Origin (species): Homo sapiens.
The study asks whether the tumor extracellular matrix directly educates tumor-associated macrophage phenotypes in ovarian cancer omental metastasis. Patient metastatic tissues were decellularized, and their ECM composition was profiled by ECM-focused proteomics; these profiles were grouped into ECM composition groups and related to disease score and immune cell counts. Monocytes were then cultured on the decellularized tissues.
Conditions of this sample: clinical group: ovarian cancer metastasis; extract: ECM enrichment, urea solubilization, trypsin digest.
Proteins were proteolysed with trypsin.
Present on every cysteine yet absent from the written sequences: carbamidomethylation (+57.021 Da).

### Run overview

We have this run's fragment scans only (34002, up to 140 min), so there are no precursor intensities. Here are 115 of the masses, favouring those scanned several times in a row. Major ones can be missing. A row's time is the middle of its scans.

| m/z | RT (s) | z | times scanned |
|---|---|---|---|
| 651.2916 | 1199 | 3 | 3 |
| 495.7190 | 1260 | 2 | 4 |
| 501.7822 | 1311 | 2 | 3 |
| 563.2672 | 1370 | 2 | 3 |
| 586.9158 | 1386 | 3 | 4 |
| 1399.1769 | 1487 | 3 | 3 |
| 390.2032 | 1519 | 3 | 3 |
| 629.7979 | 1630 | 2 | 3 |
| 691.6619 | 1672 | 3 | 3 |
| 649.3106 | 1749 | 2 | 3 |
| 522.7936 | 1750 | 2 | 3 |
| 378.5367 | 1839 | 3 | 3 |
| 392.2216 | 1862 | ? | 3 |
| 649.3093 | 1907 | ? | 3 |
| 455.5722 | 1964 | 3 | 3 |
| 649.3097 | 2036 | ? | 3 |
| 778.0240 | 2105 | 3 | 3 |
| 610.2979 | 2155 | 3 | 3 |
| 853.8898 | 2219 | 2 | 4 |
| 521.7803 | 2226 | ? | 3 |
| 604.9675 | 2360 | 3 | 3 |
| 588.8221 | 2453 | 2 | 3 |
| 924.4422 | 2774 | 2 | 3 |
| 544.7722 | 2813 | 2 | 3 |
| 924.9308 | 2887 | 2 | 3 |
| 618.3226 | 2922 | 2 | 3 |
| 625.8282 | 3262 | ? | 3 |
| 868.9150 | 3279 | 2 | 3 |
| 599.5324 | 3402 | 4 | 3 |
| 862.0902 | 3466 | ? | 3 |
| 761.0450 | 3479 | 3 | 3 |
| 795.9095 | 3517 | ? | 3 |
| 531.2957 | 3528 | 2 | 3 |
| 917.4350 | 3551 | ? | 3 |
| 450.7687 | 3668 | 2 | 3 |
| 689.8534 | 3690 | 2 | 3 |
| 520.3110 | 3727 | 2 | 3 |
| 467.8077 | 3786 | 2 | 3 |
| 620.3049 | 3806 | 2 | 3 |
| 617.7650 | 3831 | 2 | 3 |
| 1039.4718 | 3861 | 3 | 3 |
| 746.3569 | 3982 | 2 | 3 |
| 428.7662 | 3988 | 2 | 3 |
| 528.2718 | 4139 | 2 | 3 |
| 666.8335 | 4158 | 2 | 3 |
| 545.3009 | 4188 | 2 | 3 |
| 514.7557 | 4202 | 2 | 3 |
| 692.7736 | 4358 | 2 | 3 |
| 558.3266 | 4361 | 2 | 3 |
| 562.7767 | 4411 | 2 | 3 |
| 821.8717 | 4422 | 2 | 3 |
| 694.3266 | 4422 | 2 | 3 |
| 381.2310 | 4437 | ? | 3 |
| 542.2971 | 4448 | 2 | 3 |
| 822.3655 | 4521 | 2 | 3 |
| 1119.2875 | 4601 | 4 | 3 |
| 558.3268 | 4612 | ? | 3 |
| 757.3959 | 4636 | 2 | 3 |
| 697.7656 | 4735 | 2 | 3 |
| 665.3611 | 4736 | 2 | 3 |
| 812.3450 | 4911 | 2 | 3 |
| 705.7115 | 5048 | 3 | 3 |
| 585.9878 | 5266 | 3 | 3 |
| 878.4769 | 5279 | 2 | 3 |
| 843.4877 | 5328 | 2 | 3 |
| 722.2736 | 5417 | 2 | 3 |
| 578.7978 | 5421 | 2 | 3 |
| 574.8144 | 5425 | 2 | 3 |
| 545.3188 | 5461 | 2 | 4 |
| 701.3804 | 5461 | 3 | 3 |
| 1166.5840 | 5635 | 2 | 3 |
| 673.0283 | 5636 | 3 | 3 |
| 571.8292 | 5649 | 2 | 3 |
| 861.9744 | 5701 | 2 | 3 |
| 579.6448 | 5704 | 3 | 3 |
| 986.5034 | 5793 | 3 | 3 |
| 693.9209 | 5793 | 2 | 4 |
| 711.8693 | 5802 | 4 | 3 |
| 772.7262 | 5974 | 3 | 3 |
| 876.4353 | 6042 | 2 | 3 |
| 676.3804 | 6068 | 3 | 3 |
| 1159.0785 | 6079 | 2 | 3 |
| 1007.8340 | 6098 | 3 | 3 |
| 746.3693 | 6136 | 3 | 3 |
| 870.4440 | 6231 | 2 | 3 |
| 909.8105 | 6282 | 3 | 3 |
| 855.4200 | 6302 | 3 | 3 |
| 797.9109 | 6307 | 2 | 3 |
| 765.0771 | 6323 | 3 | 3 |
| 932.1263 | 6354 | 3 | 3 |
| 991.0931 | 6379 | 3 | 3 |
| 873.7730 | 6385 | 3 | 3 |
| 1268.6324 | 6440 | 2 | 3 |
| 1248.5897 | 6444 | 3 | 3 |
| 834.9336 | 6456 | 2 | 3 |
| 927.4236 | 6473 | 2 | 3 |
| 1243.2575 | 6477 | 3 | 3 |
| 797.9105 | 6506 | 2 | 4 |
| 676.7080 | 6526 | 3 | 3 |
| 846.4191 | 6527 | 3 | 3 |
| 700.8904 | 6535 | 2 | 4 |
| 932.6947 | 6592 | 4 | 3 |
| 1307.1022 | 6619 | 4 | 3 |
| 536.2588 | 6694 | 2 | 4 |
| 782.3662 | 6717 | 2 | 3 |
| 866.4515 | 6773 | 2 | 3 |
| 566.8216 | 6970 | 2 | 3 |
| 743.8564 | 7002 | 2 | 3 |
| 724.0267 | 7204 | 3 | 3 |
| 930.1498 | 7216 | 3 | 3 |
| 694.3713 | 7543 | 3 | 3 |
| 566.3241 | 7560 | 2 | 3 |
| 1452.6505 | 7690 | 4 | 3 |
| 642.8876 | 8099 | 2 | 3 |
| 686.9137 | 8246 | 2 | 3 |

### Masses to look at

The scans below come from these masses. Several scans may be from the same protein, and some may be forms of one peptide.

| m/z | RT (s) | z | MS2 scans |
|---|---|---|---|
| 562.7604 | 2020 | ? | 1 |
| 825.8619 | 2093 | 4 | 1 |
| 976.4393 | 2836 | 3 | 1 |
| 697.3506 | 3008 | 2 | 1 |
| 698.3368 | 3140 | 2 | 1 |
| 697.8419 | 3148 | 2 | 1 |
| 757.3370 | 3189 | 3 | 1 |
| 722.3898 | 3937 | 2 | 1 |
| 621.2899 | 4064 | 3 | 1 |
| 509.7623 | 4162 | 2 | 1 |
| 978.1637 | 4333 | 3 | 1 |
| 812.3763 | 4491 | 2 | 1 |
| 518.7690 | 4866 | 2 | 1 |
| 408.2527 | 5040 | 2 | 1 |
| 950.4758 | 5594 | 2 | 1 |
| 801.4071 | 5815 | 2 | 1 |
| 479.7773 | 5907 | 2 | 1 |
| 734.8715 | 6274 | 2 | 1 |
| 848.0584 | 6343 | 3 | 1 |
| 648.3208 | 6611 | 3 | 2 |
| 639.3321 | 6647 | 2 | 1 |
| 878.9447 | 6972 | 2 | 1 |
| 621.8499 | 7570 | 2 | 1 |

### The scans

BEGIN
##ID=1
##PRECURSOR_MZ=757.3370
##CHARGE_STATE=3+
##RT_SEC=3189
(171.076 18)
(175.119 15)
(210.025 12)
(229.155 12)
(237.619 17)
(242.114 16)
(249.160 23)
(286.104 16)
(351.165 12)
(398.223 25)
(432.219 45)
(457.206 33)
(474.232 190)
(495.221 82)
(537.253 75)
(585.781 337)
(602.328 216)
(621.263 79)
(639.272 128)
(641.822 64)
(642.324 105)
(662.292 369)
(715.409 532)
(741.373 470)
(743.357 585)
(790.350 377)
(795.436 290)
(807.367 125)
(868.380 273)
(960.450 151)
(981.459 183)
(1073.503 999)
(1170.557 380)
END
Ions assigned: 175.119 y1 +R | 474.232 y4 +P(ox)GE | 237.619 y4^2+ | 662.292 y6 +GM | 790.350 y7 +Q | 960.450 y9 +GL | 1073.503 y10 +P(ox) | 537.253 y10^2+ | 1170.557 y11 +P | 585.781 y11^2+ | 807.367 y16^2+ | 457.206 y4-NH3 | 639.272 b8-H2O | 171.076 int. P(ox)G | 242.114 int. GPS | 286.104 int. P(ox)GD
Proposed peptide: GSP(ox)GPSGTP(ox)GDTGPP(ox)GLQGMP(ox)GER
Certainty: very low
Runners-up: GSPGP(ox)SGTP(ox)GDTGPP(ox)GLQGMP(ox)GER, very low
Source protein: Collagen alpha-2(V) chain (COL5A2, P05997), if the peptide is right

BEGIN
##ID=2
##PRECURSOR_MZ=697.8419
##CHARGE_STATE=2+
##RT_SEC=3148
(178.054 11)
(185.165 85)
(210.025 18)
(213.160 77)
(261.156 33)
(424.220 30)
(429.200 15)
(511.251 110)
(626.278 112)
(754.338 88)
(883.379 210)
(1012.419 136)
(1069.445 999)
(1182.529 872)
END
Ions assigned: 261.156 y3 +GGK | 424.220 y4 +Y | 511.251 y5 +S | 626.278 y6 +D | 754.338 y7 +Q | 883.379 y8 +E | 1012.419 y9 +Q(deam) | 1069.445 y10 +G | 1182.529 y11 +L | 213.160 b2 +IV | 185.165 a2 | 429.200 int. LGQ(deam)E
Proposed peptide: IVLGQ(deam)EQDSYGGK
Certainty: high
Source protein: Serum amyloid P-component (APCS, P02743)

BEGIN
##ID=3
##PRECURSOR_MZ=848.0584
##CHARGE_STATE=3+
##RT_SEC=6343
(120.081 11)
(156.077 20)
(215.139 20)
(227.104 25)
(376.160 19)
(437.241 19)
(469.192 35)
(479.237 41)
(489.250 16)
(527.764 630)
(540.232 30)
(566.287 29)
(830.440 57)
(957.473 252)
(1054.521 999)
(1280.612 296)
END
Ions assigned: 156.077 y1 +H | 376.160 y3 +GY | 489.250 y4 +L | 957.473 y8 | 479.237 y8^2+ | 1054.521 y9 +P | 527.764 y9^2+ | 1280.612 y11 +PE | 469.192 b4-H2O | 540.232 b5-H2O | 215.139 a2 | 227.104 int. PE | 437.241 int. EPPL | 566.287 int. PPLEE | 120.081 immonium F
Proposed peptide: EIEDAAQFATADPEPPLEELGYH
Certainty: fairly high
Source protein: Pyruvate dehydrogenase E1 component subunit alpha, somatic form, mitochondrial (PDHA1, P08559)

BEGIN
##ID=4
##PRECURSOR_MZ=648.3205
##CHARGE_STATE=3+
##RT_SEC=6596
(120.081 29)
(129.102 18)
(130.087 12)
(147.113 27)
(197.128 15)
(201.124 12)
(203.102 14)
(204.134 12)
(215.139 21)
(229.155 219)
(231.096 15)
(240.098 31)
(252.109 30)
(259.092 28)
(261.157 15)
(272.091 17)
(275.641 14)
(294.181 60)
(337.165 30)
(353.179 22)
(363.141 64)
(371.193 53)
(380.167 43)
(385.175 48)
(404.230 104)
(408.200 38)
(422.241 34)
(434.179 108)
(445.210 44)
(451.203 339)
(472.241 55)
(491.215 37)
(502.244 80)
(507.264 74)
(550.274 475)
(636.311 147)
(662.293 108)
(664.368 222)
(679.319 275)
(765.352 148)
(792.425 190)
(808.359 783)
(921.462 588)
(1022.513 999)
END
Ions assigned: 147.113 y1 +K | 294.181 y2 +F | 422.241 y3 +Q | 664.368 y5 +LE | 792.425 y6 +Q | 921.462 y7 +E | 1022.513 y8 +T | 252.109 b2 +(carb)-HA | 380.167 b3 +Q | 451.203 b4 +A | 550.274 b5 +V | 275.641 b5^2+ | 679.319 b6 +E | 808.359 b7 +E | 129.102 y1-H2O | 130.087 y1-NH3 | 404.230 y3-H2O | 363.141 b3-NH3 | 434.179 b4-NH3 | 662.293 b6-NH3 | 197.128 int. LT-H2O | 203.102 int. TE-CO | 215.139 int. LT | 231.096 int. TE | 259.092 int. EE | 371.193 int. EQL | 472.241 int. LTEQ | 120.081 immonium F
Proposed peptide: (carb)-HAQAVEELTEQLEQFK
Certainty: fairly high
Source protein: Myosin-11 (MYH11, P35749)

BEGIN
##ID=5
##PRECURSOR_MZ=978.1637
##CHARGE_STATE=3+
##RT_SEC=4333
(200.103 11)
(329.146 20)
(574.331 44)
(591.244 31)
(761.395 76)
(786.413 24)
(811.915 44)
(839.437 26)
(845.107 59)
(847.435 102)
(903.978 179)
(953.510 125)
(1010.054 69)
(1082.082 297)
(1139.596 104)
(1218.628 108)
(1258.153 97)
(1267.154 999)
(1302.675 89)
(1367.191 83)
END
Ions assigned: 574.331 y5 | 786.413 y7 +PD | 761.395 y15^2+ | 811.915 y16^2+ +T | 847.435 y17^2+ +A | 903.978 y18^2+ +L | 953.510 y19^2+ +V | 1010.054 y20^2+ +L | 1082.082 y22^2+ +GS | 1139.596 y23^2+ +N(deam) | 1218.628 y25^2+ +GT | 1267.154 y26^2+ +P | 1302.675 y27^2+ +A | 1367.191 y28^2+ +E | 200.103 b2 +AQ | 329.146 b3 +E | 1258.153 y26-H2O^2+
Proposed peptide: AQEAPGTN(deam)GSLVLATPGAGARPEPDSLQAR
Certainty: fairly high
Source protein: Multimerin-2 (MMRN2, Q9H8L6)

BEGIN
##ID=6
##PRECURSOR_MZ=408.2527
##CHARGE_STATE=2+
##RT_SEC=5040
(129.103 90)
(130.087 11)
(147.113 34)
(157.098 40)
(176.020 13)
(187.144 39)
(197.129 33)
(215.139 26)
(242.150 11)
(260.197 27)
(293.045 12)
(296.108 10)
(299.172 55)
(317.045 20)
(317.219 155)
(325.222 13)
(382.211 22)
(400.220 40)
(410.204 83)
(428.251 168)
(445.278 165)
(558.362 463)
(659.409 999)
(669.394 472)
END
Ions assigned: 147.113 y1 +K | 260.197 y2 +L | 317.219 y3 +G | 445.278 y4 +Q | 558.362 y5 +I | 659.409 y6 +T | 157.098 b1 +(carb)-L | 669.394 b6 | 130.087 y1-NH3 | 428.251 y4-NH3 | 129.103 a1 | 187.144 int. TI-CO | 197.129 int. TI-H2O | 215.139 int. TI | 242.150 int. IQ | 299.172 int. IQG | 400.220 int. TIQG
Proposed peptide: (carb)-LTIQGLK
Certainty: fairly high
Source protein: Aconitate hydratase, mitochondrial (ACO2, Q99798) (or a close relative)

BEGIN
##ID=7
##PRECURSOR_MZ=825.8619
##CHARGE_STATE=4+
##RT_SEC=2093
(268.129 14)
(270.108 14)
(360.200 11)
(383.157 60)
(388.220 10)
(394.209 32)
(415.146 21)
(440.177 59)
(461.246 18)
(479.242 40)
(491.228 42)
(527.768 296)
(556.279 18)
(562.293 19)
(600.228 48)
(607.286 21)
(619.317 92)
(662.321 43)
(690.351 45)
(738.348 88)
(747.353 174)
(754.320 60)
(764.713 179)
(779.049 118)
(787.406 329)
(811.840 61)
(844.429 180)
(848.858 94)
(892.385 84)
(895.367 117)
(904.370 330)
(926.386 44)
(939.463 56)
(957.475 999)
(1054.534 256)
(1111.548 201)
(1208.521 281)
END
Ions assigned: nothing assigned
Proposed peptide: unknown

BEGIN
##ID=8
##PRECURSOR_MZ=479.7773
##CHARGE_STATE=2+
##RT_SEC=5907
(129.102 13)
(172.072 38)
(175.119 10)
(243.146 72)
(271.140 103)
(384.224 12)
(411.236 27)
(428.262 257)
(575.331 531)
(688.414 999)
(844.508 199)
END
Ions assigned: 175.119 y1 +R | 428.262 y4 +PVG | 575.331 y5 +F | 688.414 y6 +I | 844.508 y8 +GV | 172.072 b2 +(carb)-AG | 271.140 b3 +V | 384.224 b4 +I | 411.236 y4-NH3 | 243.146 a3
Proposed peptide: (carb)-AGVIFPVGR
Certainty: fairly high
Source protein: Core histone macro-H2A.1 (MACROH2A1, O75367) (or a close relative)

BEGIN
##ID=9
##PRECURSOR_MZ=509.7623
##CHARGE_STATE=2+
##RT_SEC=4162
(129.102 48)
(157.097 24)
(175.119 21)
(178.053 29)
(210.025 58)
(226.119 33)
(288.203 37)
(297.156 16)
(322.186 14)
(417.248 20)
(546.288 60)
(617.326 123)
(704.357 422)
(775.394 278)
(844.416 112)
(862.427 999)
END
Ions assigned: 175.119 y1 +R | 288.203 y2 +L | 417.248 y3 +E | 546.288 y4 +E | 617.326 y5 +A | 704.357 y6 +S | 775.394 y7 +A | 862.427 y8 +S | 157.097 b1 +(carb)-I | 226.119 b2-H2O | 297.156 b3-H2O | 129.102 a1
Proposed peptide: (carb)-ISASAEELR
Certainty: fairly high
Source protein: Apolipoprotein A-IV (APOA4, P06727)

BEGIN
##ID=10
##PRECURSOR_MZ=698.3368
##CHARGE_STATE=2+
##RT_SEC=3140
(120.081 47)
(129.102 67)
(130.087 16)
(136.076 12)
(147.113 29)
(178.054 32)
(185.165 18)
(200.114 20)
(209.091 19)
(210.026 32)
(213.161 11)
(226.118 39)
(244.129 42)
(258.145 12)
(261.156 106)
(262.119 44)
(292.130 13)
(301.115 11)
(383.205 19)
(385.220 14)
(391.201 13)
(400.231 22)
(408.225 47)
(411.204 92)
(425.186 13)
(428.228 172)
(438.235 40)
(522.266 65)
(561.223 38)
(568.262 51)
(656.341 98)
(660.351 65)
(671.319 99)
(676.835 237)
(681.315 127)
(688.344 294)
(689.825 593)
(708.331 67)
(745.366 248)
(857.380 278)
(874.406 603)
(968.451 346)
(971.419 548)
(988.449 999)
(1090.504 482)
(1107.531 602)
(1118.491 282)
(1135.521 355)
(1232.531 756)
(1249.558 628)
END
Ions assigned: 147.113 y1 +K | 261.156 y2 +N | 408.225 y3 +F | 522.266 y4 +N | 708.331 y6 +GE | 968.451 y8 +PY | 200.114 b1 +(carb)-R | 428.228 b3 +VE | 688.344 b5 +PY | 745.366 b6 +G | 874.406 b7 +E | 988.449 b8 +N | 1135.521 b9 +F | 568.262 b9^2+ | 1249.558 b10 +N | 129.102 y1-H2O | 130.087 y1-NH3 | 244.129 y2-NH3 | 391.201 y3-NH3 | 411.204 b3-NH3 | 671.319 b5-NH3 | 857.380 b7-NH3 | 971.419 b8-NH3 | 1118.491 b9-NH3 | 1232.531 b10-NH3 | 400.231 a3 | 660.351 a5 | 689.825 p-NH3^2+ | 262.119 int. NF | 301.115 int. GEN | 120.081 immonium F | 136.076 immonium Y
Proposed peptide: (carb)-RVEPYGENFNK
Certainty: low
Source protein: Apolipoprotein A-IV (APOA4, P06727), if the peptide is right

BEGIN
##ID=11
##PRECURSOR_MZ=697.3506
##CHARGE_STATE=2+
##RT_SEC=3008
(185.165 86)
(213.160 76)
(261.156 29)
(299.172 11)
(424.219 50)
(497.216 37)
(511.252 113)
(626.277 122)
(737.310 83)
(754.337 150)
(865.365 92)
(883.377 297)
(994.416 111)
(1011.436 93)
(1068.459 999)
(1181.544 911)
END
Against scan 2, the neutral mass is about 0.98 Da lighter. Recurring here: scan 2's b2, y3, y4, y5, y6, y7 and y8. Shifted by that mass: that scan's y9 to 1011.436, y10 to 1068.459, y11 to 1181.544.
Ions assigned: 261.156 y3 +GGK | 424.219 y4 +Y | 511.252 y5 +S | 626.277 y6 +D | 754.337 y7 +Q | 883.377 y8 +E | 1011.436 y9 +Q | 1068.459 y10 +G | 1181.544 y11 +L | 213.160 b2 +IV | 737.310 y7-NH3 | 865.365 y8-H2O | 994.416 y9-NH3 | 497.216 y9-H2O^2+ | 185.165 a2 | 299.172 int. LGQ
Proposed peptide: IVLGQEQDSYGGK
Certainty: high
Source protein: Serum amyloid P-component (APCS, P02743)

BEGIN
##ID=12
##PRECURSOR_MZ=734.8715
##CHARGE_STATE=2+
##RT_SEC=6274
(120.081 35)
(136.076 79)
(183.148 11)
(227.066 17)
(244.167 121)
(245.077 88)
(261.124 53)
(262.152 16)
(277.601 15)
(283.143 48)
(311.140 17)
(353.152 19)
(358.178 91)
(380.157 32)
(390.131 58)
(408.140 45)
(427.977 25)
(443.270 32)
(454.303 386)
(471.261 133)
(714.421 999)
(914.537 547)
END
Ions assigned: 244.167 y2 +PK | 454.303 y4 +PL | 714.421 y6 +PY | 914.537 y8 +SI | 245.077 b2 +ED | 408.140 b3 +Y | 227.066 b2-H2O | 390.131 b3-H2O | 261.124 int. PY | 283.143 int. YF-CO | 311.140 int. YF | 358.178 int. PYP | 471.261 int. IPYP | 120.081 immonium F | 136.076 immonium Y
Proposed peptide: EDYFSIPYPLPK
Certainty: high
Source protein: Endoplasmic reticulum aminopeptidase 1 (ERAP1, Q9NZ08)

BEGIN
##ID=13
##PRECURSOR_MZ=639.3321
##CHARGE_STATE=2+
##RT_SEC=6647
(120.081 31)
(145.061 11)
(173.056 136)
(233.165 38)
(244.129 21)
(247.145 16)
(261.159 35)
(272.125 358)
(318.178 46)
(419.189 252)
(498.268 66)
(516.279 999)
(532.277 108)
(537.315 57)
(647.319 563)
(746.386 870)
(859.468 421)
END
Ions assigned: 261.159 y3 +GGK | 318.178 y4 +G | 516.279 y6 +PT | 647.319 y7 +M | 746.386 y8 +V | 859.468 y9 +L | 173.056 b1 +(carb)-E | 272.125 b2 +V | 419.189 b3 +F | 532.277 b4 +L | 498.268 y6-H2O | 145.061 a1 | 244.129 a2 | 247.145 int. VF | 120.081 immonium F
Proposed peptide: (carb)-EVFLVMPTGGGK
Certainty: fairly high
Source protein: ATP-dependent DNA helicase Q1 (RECQL, P46063)

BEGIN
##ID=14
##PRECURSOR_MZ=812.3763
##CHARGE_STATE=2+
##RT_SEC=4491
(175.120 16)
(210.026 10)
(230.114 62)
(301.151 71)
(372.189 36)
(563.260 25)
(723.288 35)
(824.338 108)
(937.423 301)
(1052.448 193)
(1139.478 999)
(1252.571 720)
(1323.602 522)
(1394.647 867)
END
Ions assigned: 175.120 y1 +R | 563.260 y4 +CID | 723.288 y5 +C | 824.338 y6 +T | 937.423 y7 +L | 1052.448 y8 +N(deam) | 1139.478 y9 +S | 1252.571 y10 +L | 1323.602 y11 +A | 1394.647 y12 +A | 230.114 b2 +TQ | 301.151 b3 +A | 372.189 b4 +A
Proposed peptide: TQAALSN(deam)LTCCIDR
Certainty: high
Source protein: Multimerin-1 (MMRN1, Q13201)

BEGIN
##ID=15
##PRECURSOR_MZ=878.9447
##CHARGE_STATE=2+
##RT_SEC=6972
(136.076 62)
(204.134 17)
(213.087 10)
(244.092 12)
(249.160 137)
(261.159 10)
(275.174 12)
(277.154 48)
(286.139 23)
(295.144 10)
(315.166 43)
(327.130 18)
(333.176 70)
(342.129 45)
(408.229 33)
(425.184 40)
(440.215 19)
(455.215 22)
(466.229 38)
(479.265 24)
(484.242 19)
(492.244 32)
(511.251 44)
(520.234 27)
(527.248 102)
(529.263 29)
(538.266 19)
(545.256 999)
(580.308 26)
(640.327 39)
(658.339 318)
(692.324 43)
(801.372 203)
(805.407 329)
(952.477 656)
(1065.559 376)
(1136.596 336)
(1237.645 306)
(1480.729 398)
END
Ions assigned: 204.134 y2 +GK | 333.176 y3 +E | 545.256 y5 +PD | 658.339 y6 +L | 1065.559 y9 +IFF | 1136.596 y10 +A | 1237.645 y11 +T | 1480.729 y14 +GN(deam)A | 277.154 b2 +YL | 520.234 b5 +GN(deam)A | 692.324 b7 +TA | 805.407 b8 +I | 952.477 b9 +F | 315.166 y3-H2O | 527.248 y5-H2O | 640.327 y6-H2O | 249.160 a2 | 492.244 a5 | 213.087 int. PD | 244.092 int. GN(deam)A | 261.159 int. IF | 286.139 int. LGN(deam) | 295.144 int. FF | 342.129 int. PDE | 408.229 int. IFF | 455.215 int. LPDE | 479.265 int. AIFF | 136.076 immonium Y
Proposed peptide: YLGN(deam)ATAIFFLPDEGK
Certainty: fairly high
Source protein: Alpha-1-antitrypsin (SERPINA1, P01009)

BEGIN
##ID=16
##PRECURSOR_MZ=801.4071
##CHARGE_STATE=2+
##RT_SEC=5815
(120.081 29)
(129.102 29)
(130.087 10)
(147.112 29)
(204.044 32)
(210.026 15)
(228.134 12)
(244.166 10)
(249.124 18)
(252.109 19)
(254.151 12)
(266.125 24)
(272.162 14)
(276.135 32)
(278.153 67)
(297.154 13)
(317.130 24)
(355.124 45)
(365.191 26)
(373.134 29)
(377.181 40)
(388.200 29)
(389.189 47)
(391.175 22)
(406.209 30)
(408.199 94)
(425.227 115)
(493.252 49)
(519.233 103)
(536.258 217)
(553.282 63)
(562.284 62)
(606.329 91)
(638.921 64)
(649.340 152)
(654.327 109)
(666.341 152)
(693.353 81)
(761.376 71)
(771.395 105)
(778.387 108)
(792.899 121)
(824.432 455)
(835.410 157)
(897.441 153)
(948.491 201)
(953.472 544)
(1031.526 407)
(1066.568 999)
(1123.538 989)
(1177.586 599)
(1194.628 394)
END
Ions assigned: 147.112 y1 +K | 278.153 y2 +M | 406.209 y3 +Q | 553.282 y4 +F | 654.327 y5 +T | 824.432 y7 +GL | 953.472 y8 +E | 1066.568 y9 +L | 1194.628 y10 +Q | 666.341 y11^2+ +H | 408.199 b3 +(carb)-LNH | 536.258 b4 +Q | 649.340 b5 +L | 778.387 b6 +E | 835.410 b7 +G | 948.491 b8 +L | 130.087 y1-NH3 | 388.200 y3-H2O | 389.189 y3-NH3 | 1177.586 y10-NH3 | 391.175 b3-NH3 | 519.233 b4-NH3 | 1031.526 b9-H2O | 129.102 a1 | 792.899 p-NH3^2+ | 249.124 int. TF | 252.109 int. NH | 254.151 int. GLT-H2O | 266.125 int. HQ | 272.162 int. GLT | 276.135 int. FQ | 377.181 int. TFQ | 493.252 int. NHQL | 120.081 immonium F
Proposed peptide: (carb)-LNHQLEGLTFQMK
Certainty: medium
Source protein: Apolipoprotein A-IV (APOA4, P06727), if the peptide is right

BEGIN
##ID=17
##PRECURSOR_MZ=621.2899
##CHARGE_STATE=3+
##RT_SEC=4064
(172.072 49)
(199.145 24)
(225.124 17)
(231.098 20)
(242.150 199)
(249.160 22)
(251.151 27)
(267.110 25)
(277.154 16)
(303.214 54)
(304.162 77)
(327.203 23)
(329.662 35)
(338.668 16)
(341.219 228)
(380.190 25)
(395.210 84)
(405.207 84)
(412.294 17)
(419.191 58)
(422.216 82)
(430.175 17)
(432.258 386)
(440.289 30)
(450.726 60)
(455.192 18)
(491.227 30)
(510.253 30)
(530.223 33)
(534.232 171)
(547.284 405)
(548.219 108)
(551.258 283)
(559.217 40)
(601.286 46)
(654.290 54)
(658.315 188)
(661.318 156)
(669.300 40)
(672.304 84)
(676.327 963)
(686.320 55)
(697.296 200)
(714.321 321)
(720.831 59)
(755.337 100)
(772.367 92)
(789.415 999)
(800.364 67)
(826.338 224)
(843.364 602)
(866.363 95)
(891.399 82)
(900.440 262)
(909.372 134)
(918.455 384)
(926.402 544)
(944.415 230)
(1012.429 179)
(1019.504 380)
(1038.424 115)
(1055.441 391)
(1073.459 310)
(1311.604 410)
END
Ions assigned: 303.214 y2 +RK | 432.258 y3 +E | 547.284 y4 +D | 676.327 y5 +E | 338.668 y5^2+ | 789.415 y6 +L | 395.210 y6^2+ | 918.455 y7 +E | 1019.504 y8 +T | 510.253 y8^2+ | 1311.604 y10 +YE | 720.831 y11^2+ +E | 172.072 b1 +(carb)-Q | 422.216 b3 +LH | 551.258 b4 +E | 714.321 b5 +Y | 843.364 b6 +E | 944.415 b7 +T | 1073.459 b8 +E | 658.315 y5-H2O | 329.662 y5-H2O^2+ | 900.440 y7-H2O | 450.726 y7-H2O^2+ | 534.232 b4-NH3 | 697.296 b5-NH3 | 826.338 b6-NH3 | 926.402 b7-H2O | 1055.441 b8-H2O | 231.098 int. ET | 251.151 int. LH | 267.110 int. HE | 430.175 int. HEY | 530.223 int. EDER | 559.217 int. HEYE
Proposed peptide: (carb)-QLHEYETELEDERK
Certainty: fairly high
Source protein: Myosin-11 (MYH11, P35749)

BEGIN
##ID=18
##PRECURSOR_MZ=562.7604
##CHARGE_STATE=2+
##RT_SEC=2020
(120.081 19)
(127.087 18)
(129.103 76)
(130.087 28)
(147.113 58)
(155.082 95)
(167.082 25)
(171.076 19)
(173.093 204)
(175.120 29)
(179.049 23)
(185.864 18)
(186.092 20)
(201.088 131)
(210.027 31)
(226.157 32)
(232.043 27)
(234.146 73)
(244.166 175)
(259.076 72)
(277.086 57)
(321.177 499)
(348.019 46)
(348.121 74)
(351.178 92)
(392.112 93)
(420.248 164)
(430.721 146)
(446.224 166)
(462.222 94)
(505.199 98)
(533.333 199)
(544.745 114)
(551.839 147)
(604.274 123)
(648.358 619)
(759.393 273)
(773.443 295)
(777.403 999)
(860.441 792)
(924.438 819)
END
Ions assigned: 147.113 y1 +K | 234.146 y2 +S | 321.177 y3 +S | 420.248 y4 +V | 533.333 y5 +L | 648.358 y6 +D | 777.403 y7 +E | 924.438 y8 +M(ox) | 201.088 b2 +AE | 348.121 b3 +M(ox) | 129.103 y1-H2O | 130.087 y1-NH3 | 759.393 y7-H2O | 860.441 y8-CH4SO | 173.093 a2 | 259.076 int. EM(ox)-H2O | 277.086 int. EM(ox) | 392.112 int. M(ox)ED | 505.199 int. M(ox)EDL
Proposed peptide: AEM(ox)EDLVSSK
Certainty: high
Source protein: Myosin-11 (MYH11, P35749)

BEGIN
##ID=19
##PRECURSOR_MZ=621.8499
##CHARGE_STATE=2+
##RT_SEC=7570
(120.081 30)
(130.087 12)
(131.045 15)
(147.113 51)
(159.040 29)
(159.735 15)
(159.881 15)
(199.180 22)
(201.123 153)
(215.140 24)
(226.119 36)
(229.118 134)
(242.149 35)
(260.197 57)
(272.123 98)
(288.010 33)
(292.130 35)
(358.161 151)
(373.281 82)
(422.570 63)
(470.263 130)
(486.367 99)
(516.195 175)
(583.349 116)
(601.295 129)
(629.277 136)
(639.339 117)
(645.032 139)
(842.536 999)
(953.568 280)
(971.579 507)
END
Ions assigned: 147.113 y1 +K | 260.197 y2 +I | 373.281 y3 +L | 486.367 y4 +I | 842.536 y7 +DLQ | 971.579 y8 +E | 159.040 b1 +(carb)-D | 272.123 b2 +L | 516.195 b4 +ED | 629.277 b5 +L | 130.087 y1-NH3 | 953.568 y8-H2O | 131.045 a1 | 201.123 int. DL-CO | 229.118 int. DL | 242.149 int. LQ | 358.161 int. LED | 470.263 int. DLQI
Proposed peptide: (carb)-DLEDLQILIK
Certainty: fairly high
Source protein: Aconitate hydratase, mitochondrial (ACO2, Q99798)

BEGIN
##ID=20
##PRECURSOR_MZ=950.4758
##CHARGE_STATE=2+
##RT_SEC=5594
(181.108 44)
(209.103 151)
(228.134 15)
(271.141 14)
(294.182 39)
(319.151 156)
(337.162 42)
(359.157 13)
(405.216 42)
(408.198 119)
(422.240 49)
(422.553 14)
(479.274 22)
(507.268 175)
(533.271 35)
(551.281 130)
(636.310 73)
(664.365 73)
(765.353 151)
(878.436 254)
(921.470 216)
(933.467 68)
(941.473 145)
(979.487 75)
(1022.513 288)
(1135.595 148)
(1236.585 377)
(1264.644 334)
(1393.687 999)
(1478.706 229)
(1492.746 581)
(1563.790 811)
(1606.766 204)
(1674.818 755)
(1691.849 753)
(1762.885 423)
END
Relative to scan 4, the neutral mass is about 43.00 Da lighter. The peaks in common include scan 4's y2, y3, y5, y7 and y8. Shifted by that mass: scan 4's b2 to 209.103, b3 to 337.162, b4 to 408.198, b5 to 507.268, b6 to 636.310.
Ions assigned: 294.182 y2 +FK | 422.240 y3 +Q | 551.281 y4 +E | 664.365 y5 +L | 921.470 y7 +EQ | 1022.513 y8 +T | 1135.595 y9 +L | 1264.644 y10 +E | 1393.687 y11 +E | 1492.746 y12 +V | 1563.790 y13 +A | 1691.849 y14 +Q | 1762.885 y15 +A | 209.103 b2 +HA | 337.162 b3 +Q | 408.198 b4 +A | 507.268 b5 +V | 636.310 b6 +E | 765.353 b7 +E | 878.436 b8 +L | 979.487 b9 +T | 1236.585 b11 +EQ | 1478.706 b13 +LE | 1606.766 b14 +Q | 405.216 y3-NH3 | 533.271 y4-H2O | 1674.818 y14-NH3 | 319.151 b3-H2O | 181.108 a2 | 479.274 a5 | 941.473 p-H2O^2+ | 271.141 int. AQA | 359.157 int. TEQ
Proposed peptide: HAQAVEELTEQLEQFK
Certainty: high
Source protein: Myosin-11 (MYH11, P35749)

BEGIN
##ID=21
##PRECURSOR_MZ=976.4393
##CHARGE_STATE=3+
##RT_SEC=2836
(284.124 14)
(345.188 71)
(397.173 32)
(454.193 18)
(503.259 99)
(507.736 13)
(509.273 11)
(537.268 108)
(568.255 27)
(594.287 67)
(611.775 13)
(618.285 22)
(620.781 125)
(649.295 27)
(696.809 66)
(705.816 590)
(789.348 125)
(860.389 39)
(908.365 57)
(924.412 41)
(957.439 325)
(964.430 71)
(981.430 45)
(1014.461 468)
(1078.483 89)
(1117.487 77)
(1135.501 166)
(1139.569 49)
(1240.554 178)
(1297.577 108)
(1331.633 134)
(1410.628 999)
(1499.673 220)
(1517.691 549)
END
Ions assigned: 345.188 y3 +P(ox)GR | 503.259 y5 +GT | 618.285 y6 +D | 789.348 y8 +GN | 860.389 y9 +A | 957.439 y10 +P | 1014.461 y11 +G | 507.736 y11^2+ | 1240.554 y13 +PE | 620.781 y13^2+ | 1297.577 y14 +G | 649.295 y14^2+ | 1410.628 y15 +P(ox) | 705.816 y15^2+ | 284.124 b3 +GP(ox)P(ox) | 537.268 b6 +GPV | 594.287 b7 +G | 964.430 b11 | 1078.483 b12 +N | 1135.501 b13 +G | 1331.633 b15 +PV | 1517.691 b17 +GE | 611.775 y13-H2O^2+ | 696.809 y15-H2O^2+ | 1117.487 b13-H2O | 1499.673 b17-H2O | 509.273 a6 | 397.173 int. EP(ox)GP | 454.193 int. P(ox)GPEG
Proposed peptide: GP(ox)P(ox)GPVGP(ox)P(ox)GSNGPVGEP(ox)GPEGPAGNDGTP(ox)GR
Certainty: low
Runners-up: GPP(ox)GP(ox)VGP(ox)P(ox)GSNGPVGEP(ox)GPEGPAGNDGTP(ox)GR, very low
Source protein: Collagen alpha-2(V) chain (COL5A2, P05997), if the peptide is right

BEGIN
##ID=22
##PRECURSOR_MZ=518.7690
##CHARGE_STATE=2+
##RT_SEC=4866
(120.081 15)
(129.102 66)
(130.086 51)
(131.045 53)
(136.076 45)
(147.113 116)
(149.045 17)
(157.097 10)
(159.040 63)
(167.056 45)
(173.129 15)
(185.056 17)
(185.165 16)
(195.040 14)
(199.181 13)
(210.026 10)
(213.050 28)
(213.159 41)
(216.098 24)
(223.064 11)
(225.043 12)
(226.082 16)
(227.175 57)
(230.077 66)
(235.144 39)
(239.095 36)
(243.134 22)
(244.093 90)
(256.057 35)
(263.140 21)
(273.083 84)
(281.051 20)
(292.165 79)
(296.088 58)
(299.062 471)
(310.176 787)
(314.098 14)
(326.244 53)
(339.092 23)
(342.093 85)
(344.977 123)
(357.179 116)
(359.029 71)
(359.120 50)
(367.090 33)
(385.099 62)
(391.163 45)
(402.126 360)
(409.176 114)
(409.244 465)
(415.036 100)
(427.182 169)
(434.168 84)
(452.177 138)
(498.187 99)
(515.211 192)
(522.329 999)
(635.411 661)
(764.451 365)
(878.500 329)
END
Ions assigned: 147.113 y1 +K | 310.176 y2 +Y | 409.244 y3 +V | 522.329 y4 +L | 635.411 y5 +L | 764.451 y6 +E | 878.500 y7 +N | 159.040 b1 +(carb)-D | 273.083 b2 +N | 402.126 b3 +E | 515.211 b4 +L | 129.102 y1-H2O | 130.086 y1-NH3 | 292.165 y2-H2O | 256.057 b2-NH3 | 385.099 b3-NH3 | 498.187 b4-NH3 | 131.045 a1 | 185.165 int. LV-CO | 199.181 int. LL-CO | 213.159 int. LV | 216.098 int. NE-CO | 226.082 int. NE-H2O | 227.175 int. LL | 235.144 int. VY-CO | 243.134 int. EL | 244.093 int. NE | 263.140 int. VY | 326.244 int. LLV | 357.179 int. NEL | 136.076 immonium Y
Proposed peptide: (carb)-DNELLVYK
Certainty: fairly high
Source protein: Serum amyloid P-component (APCS, P02743)

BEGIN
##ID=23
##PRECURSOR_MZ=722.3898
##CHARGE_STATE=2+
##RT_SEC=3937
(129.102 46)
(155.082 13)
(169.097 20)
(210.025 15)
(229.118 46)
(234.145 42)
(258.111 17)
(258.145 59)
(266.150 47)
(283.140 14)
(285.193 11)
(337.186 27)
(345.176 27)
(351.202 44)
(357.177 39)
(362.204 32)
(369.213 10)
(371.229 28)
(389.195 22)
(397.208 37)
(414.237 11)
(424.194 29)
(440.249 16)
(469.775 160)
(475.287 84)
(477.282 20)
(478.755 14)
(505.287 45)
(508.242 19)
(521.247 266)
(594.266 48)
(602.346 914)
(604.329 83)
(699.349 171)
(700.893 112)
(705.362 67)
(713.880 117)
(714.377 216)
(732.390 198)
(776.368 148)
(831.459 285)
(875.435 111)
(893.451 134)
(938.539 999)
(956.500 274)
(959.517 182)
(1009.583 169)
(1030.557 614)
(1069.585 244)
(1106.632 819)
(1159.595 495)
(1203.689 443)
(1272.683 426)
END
Ions assigned: 234.145 y2 +SK | 362.204 y3 +Q | 475.287 y4 +L | 604.329 y5 +E | 732.390 y6 +Q | 831.459 y7 +V | 959.517 y8 +Q | 1030.557 y9 +A | 1159.595 y10 +E | 1272.683 y11 +L | 285.193 b2 +(carb)-KL | 414.237 b3 +E | 129.102 y1-H2O | 345.176 y3-NH3 | 714.377 y6-H2O | 397.208 b3-NH3 | 713.880 p-NH3^2+ | 357.177 int. VQE
Proposed peptide: (carb)-KLEAQVQELQSK
Certainty: fairly high
Source protein: Myosin-11 (MYH11, P35749)

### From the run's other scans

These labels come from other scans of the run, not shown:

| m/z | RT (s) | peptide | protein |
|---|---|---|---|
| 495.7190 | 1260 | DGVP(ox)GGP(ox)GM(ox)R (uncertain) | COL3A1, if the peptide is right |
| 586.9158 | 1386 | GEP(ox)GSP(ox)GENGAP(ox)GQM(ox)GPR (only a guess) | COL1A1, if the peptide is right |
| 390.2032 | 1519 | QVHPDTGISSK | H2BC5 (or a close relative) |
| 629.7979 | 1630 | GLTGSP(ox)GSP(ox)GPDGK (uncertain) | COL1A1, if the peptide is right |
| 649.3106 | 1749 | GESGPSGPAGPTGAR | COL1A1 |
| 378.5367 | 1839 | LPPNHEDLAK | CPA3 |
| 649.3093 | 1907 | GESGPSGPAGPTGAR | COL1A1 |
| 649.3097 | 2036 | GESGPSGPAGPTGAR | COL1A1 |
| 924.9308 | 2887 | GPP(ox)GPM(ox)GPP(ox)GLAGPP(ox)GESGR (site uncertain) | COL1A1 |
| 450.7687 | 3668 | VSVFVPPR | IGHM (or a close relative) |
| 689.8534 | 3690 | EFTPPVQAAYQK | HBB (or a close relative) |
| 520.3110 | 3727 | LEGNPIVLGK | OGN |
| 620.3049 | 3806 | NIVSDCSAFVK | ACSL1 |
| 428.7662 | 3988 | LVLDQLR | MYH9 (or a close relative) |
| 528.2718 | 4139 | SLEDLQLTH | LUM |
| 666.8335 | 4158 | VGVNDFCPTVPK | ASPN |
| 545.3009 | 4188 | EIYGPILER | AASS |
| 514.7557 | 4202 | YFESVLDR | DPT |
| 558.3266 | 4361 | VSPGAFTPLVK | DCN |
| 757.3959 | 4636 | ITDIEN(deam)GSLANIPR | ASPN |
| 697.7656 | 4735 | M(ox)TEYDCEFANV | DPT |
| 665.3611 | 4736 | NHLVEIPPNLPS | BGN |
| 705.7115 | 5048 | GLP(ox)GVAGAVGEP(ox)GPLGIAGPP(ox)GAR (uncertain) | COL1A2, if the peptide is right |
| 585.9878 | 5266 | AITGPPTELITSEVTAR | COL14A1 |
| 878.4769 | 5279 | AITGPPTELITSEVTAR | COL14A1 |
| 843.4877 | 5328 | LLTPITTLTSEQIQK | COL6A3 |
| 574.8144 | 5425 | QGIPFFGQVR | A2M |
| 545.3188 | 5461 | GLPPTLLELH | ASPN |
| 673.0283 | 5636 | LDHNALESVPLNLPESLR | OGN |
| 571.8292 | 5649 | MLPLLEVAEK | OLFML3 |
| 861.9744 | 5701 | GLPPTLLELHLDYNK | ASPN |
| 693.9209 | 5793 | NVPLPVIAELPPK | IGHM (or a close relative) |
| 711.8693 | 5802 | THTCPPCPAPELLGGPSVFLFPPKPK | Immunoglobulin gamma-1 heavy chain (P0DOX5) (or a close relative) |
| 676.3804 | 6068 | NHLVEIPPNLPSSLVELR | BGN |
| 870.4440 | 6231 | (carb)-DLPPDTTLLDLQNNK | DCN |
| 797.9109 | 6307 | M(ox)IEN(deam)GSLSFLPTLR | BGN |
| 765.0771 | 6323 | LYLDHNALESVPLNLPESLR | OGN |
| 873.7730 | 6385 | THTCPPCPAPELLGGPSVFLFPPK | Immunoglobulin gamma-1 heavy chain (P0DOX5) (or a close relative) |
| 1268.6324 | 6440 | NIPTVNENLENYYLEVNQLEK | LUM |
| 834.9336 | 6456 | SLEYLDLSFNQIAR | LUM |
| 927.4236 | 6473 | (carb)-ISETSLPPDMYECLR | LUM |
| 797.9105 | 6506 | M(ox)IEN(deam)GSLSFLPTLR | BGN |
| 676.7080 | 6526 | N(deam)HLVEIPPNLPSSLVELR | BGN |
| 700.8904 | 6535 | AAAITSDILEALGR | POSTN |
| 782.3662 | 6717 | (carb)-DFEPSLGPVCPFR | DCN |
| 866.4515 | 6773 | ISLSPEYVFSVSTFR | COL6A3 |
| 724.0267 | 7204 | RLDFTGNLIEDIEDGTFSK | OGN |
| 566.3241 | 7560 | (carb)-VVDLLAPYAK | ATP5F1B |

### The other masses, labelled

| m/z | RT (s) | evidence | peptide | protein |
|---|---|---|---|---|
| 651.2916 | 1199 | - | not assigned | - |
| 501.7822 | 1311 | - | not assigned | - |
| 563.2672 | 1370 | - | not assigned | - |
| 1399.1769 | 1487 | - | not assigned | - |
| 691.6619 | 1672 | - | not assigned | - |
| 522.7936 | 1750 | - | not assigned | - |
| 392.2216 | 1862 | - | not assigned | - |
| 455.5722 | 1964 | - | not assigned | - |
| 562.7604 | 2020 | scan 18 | AEM(ox)EDLVSSK | MYH11 |
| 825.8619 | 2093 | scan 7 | not assigned | - |
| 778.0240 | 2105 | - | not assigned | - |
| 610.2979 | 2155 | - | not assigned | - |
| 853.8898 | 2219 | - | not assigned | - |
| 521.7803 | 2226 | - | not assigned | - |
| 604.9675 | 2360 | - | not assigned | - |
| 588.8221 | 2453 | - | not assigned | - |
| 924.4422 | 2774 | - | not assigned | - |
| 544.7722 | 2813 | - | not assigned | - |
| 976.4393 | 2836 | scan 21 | GP(ox)P(ox)GPVGP(ox)P(ox)GSNGPVGEP(ox)GPEGPAGNDGTP(ox)GR (uncertain) | COL5A2, if the peptide is right |
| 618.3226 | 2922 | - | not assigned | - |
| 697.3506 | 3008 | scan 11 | IVLGQEQDSYGGK | APCS |
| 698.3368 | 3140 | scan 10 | (carb)-RVEPYGENFNK (uncertain) | APOA4, if the peptide is right |
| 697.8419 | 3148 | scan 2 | IVLGQ(deam)EQDSYGGK | APCS |
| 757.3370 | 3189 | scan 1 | GSP(ox)GPSGTP(ox)GDTGPP(ox)GLQGMP(ox)GER (only a guess) | COL5A2, if the peptide is right |
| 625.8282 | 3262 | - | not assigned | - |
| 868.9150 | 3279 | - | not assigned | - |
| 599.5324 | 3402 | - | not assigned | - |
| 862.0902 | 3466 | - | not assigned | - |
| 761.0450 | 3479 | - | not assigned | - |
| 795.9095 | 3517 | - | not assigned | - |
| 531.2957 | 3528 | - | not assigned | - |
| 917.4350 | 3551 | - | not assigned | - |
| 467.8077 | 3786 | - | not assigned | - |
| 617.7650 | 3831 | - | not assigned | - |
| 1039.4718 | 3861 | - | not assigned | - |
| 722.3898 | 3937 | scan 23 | (carb)-KLEAQVQELQSK | MYH11 |
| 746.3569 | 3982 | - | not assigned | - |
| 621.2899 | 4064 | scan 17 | (carb)-QLHEYETELEDERK | MYH11 |
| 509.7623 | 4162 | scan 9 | (carb)-ISASAEELR | APOA4 |
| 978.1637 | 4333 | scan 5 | AQEAPGTN(deam)GSLVLATPGAGARPEPDSLQAR | MMRN2 |
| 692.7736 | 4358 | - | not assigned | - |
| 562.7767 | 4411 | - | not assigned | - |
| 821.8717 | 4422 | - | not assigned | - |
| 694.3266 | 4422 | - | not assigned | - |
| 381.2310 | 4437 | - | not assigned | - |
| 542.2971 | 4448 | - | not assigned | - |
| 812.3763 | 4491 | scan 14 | TQAALSN(deam)LTCCIDR | MMRN1 |
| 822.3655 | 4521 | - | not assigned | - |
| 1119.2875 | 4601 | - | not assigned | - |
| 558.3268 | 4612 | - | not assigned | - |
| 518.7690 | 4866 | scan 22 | (carb)-DNELLVYK | APCS |
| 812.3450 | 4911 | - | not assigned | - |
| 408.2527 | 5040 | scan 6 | (carb)-LTIQGLK | ACO2 (or a close relative) |
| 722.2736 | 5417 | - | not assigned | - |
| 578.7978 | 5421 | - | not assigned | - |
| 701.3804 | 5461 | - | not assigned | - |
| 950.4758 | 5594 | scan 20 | HAQAVEELTEQLEQFK | MYH11 |
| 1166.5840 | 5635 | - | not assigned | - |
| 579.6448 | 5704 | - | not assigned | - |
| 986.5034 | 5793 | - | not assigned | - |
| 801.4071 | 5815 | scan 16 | (carb)-LNHQLEGLTFQMK (uncertain) | APOA4, if the peptide is right |
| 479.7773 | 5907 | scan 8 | (carb)-AGVIFPVGR | MACROH2A1 (or a close relative) |
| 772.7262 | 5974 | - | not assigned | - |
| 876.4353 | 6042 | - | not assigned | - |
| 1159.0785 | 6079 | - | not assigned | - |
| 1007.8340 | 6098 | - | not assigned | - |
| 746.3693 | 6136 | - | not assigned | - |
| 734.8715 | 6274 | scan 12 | EDYFSIPYPLPK | ERAP1 |
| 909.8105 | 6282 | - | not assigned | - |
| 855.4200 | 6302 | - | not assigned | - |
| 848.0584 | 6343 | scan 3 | EIEDAAQFATADPEPPLEELGYH | PDHA1 |
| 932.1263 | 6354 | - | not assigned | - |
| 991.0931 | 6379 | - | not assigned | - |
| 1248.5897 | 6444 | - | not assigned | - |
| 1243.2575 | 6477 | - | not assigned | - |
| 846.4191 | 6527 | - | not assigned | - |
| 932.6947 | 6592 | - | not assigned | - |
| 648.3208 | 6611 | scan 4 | (carb)-HAQAVEELTEQLEQFK | MYH11 |
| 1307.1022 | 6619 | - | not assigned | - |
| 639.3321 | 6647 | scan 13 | (carb)-EVFLVMPTGGGK | RECQL |
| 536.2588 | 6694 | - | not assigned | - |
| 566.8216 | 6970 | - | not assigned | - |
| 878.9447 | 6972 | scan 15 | YLGN(deam)ATAIFFLPDEGK | SERPINA1 |
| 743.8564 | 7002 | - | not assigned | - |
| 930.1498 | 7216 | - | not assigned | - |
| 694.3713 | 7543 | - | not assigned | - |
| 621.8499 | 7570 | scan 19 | (carb)-DLEDLQILIK | ACO2 |
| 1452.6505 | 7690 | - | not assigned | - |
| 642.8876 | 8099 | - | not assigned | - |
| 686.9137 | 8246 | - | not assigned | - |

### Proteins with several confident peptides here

- Scans 2, 11 and 22: 2 peptides of Serum amyloid P-component (APCS, P02743). These scans cover residues 77-84 and 150-162 of its 223 residues.
- Scans 4, 17, 18, 20 and 23: 4 peptides of Myosin-11 (MYH11, P35749). These scans cover residues 1201-1216, 1256-1267, 1511-1520 and 1597-1610 of its 1972 residues.
- Scans 6 and 19: 2 peptides of Aconitate hydratase, mitochondrial (ACO2, Q99798). These scans cover residues 578-587 and 724-730 of its 780 residues. 1 of the peptides could also come from a close relative.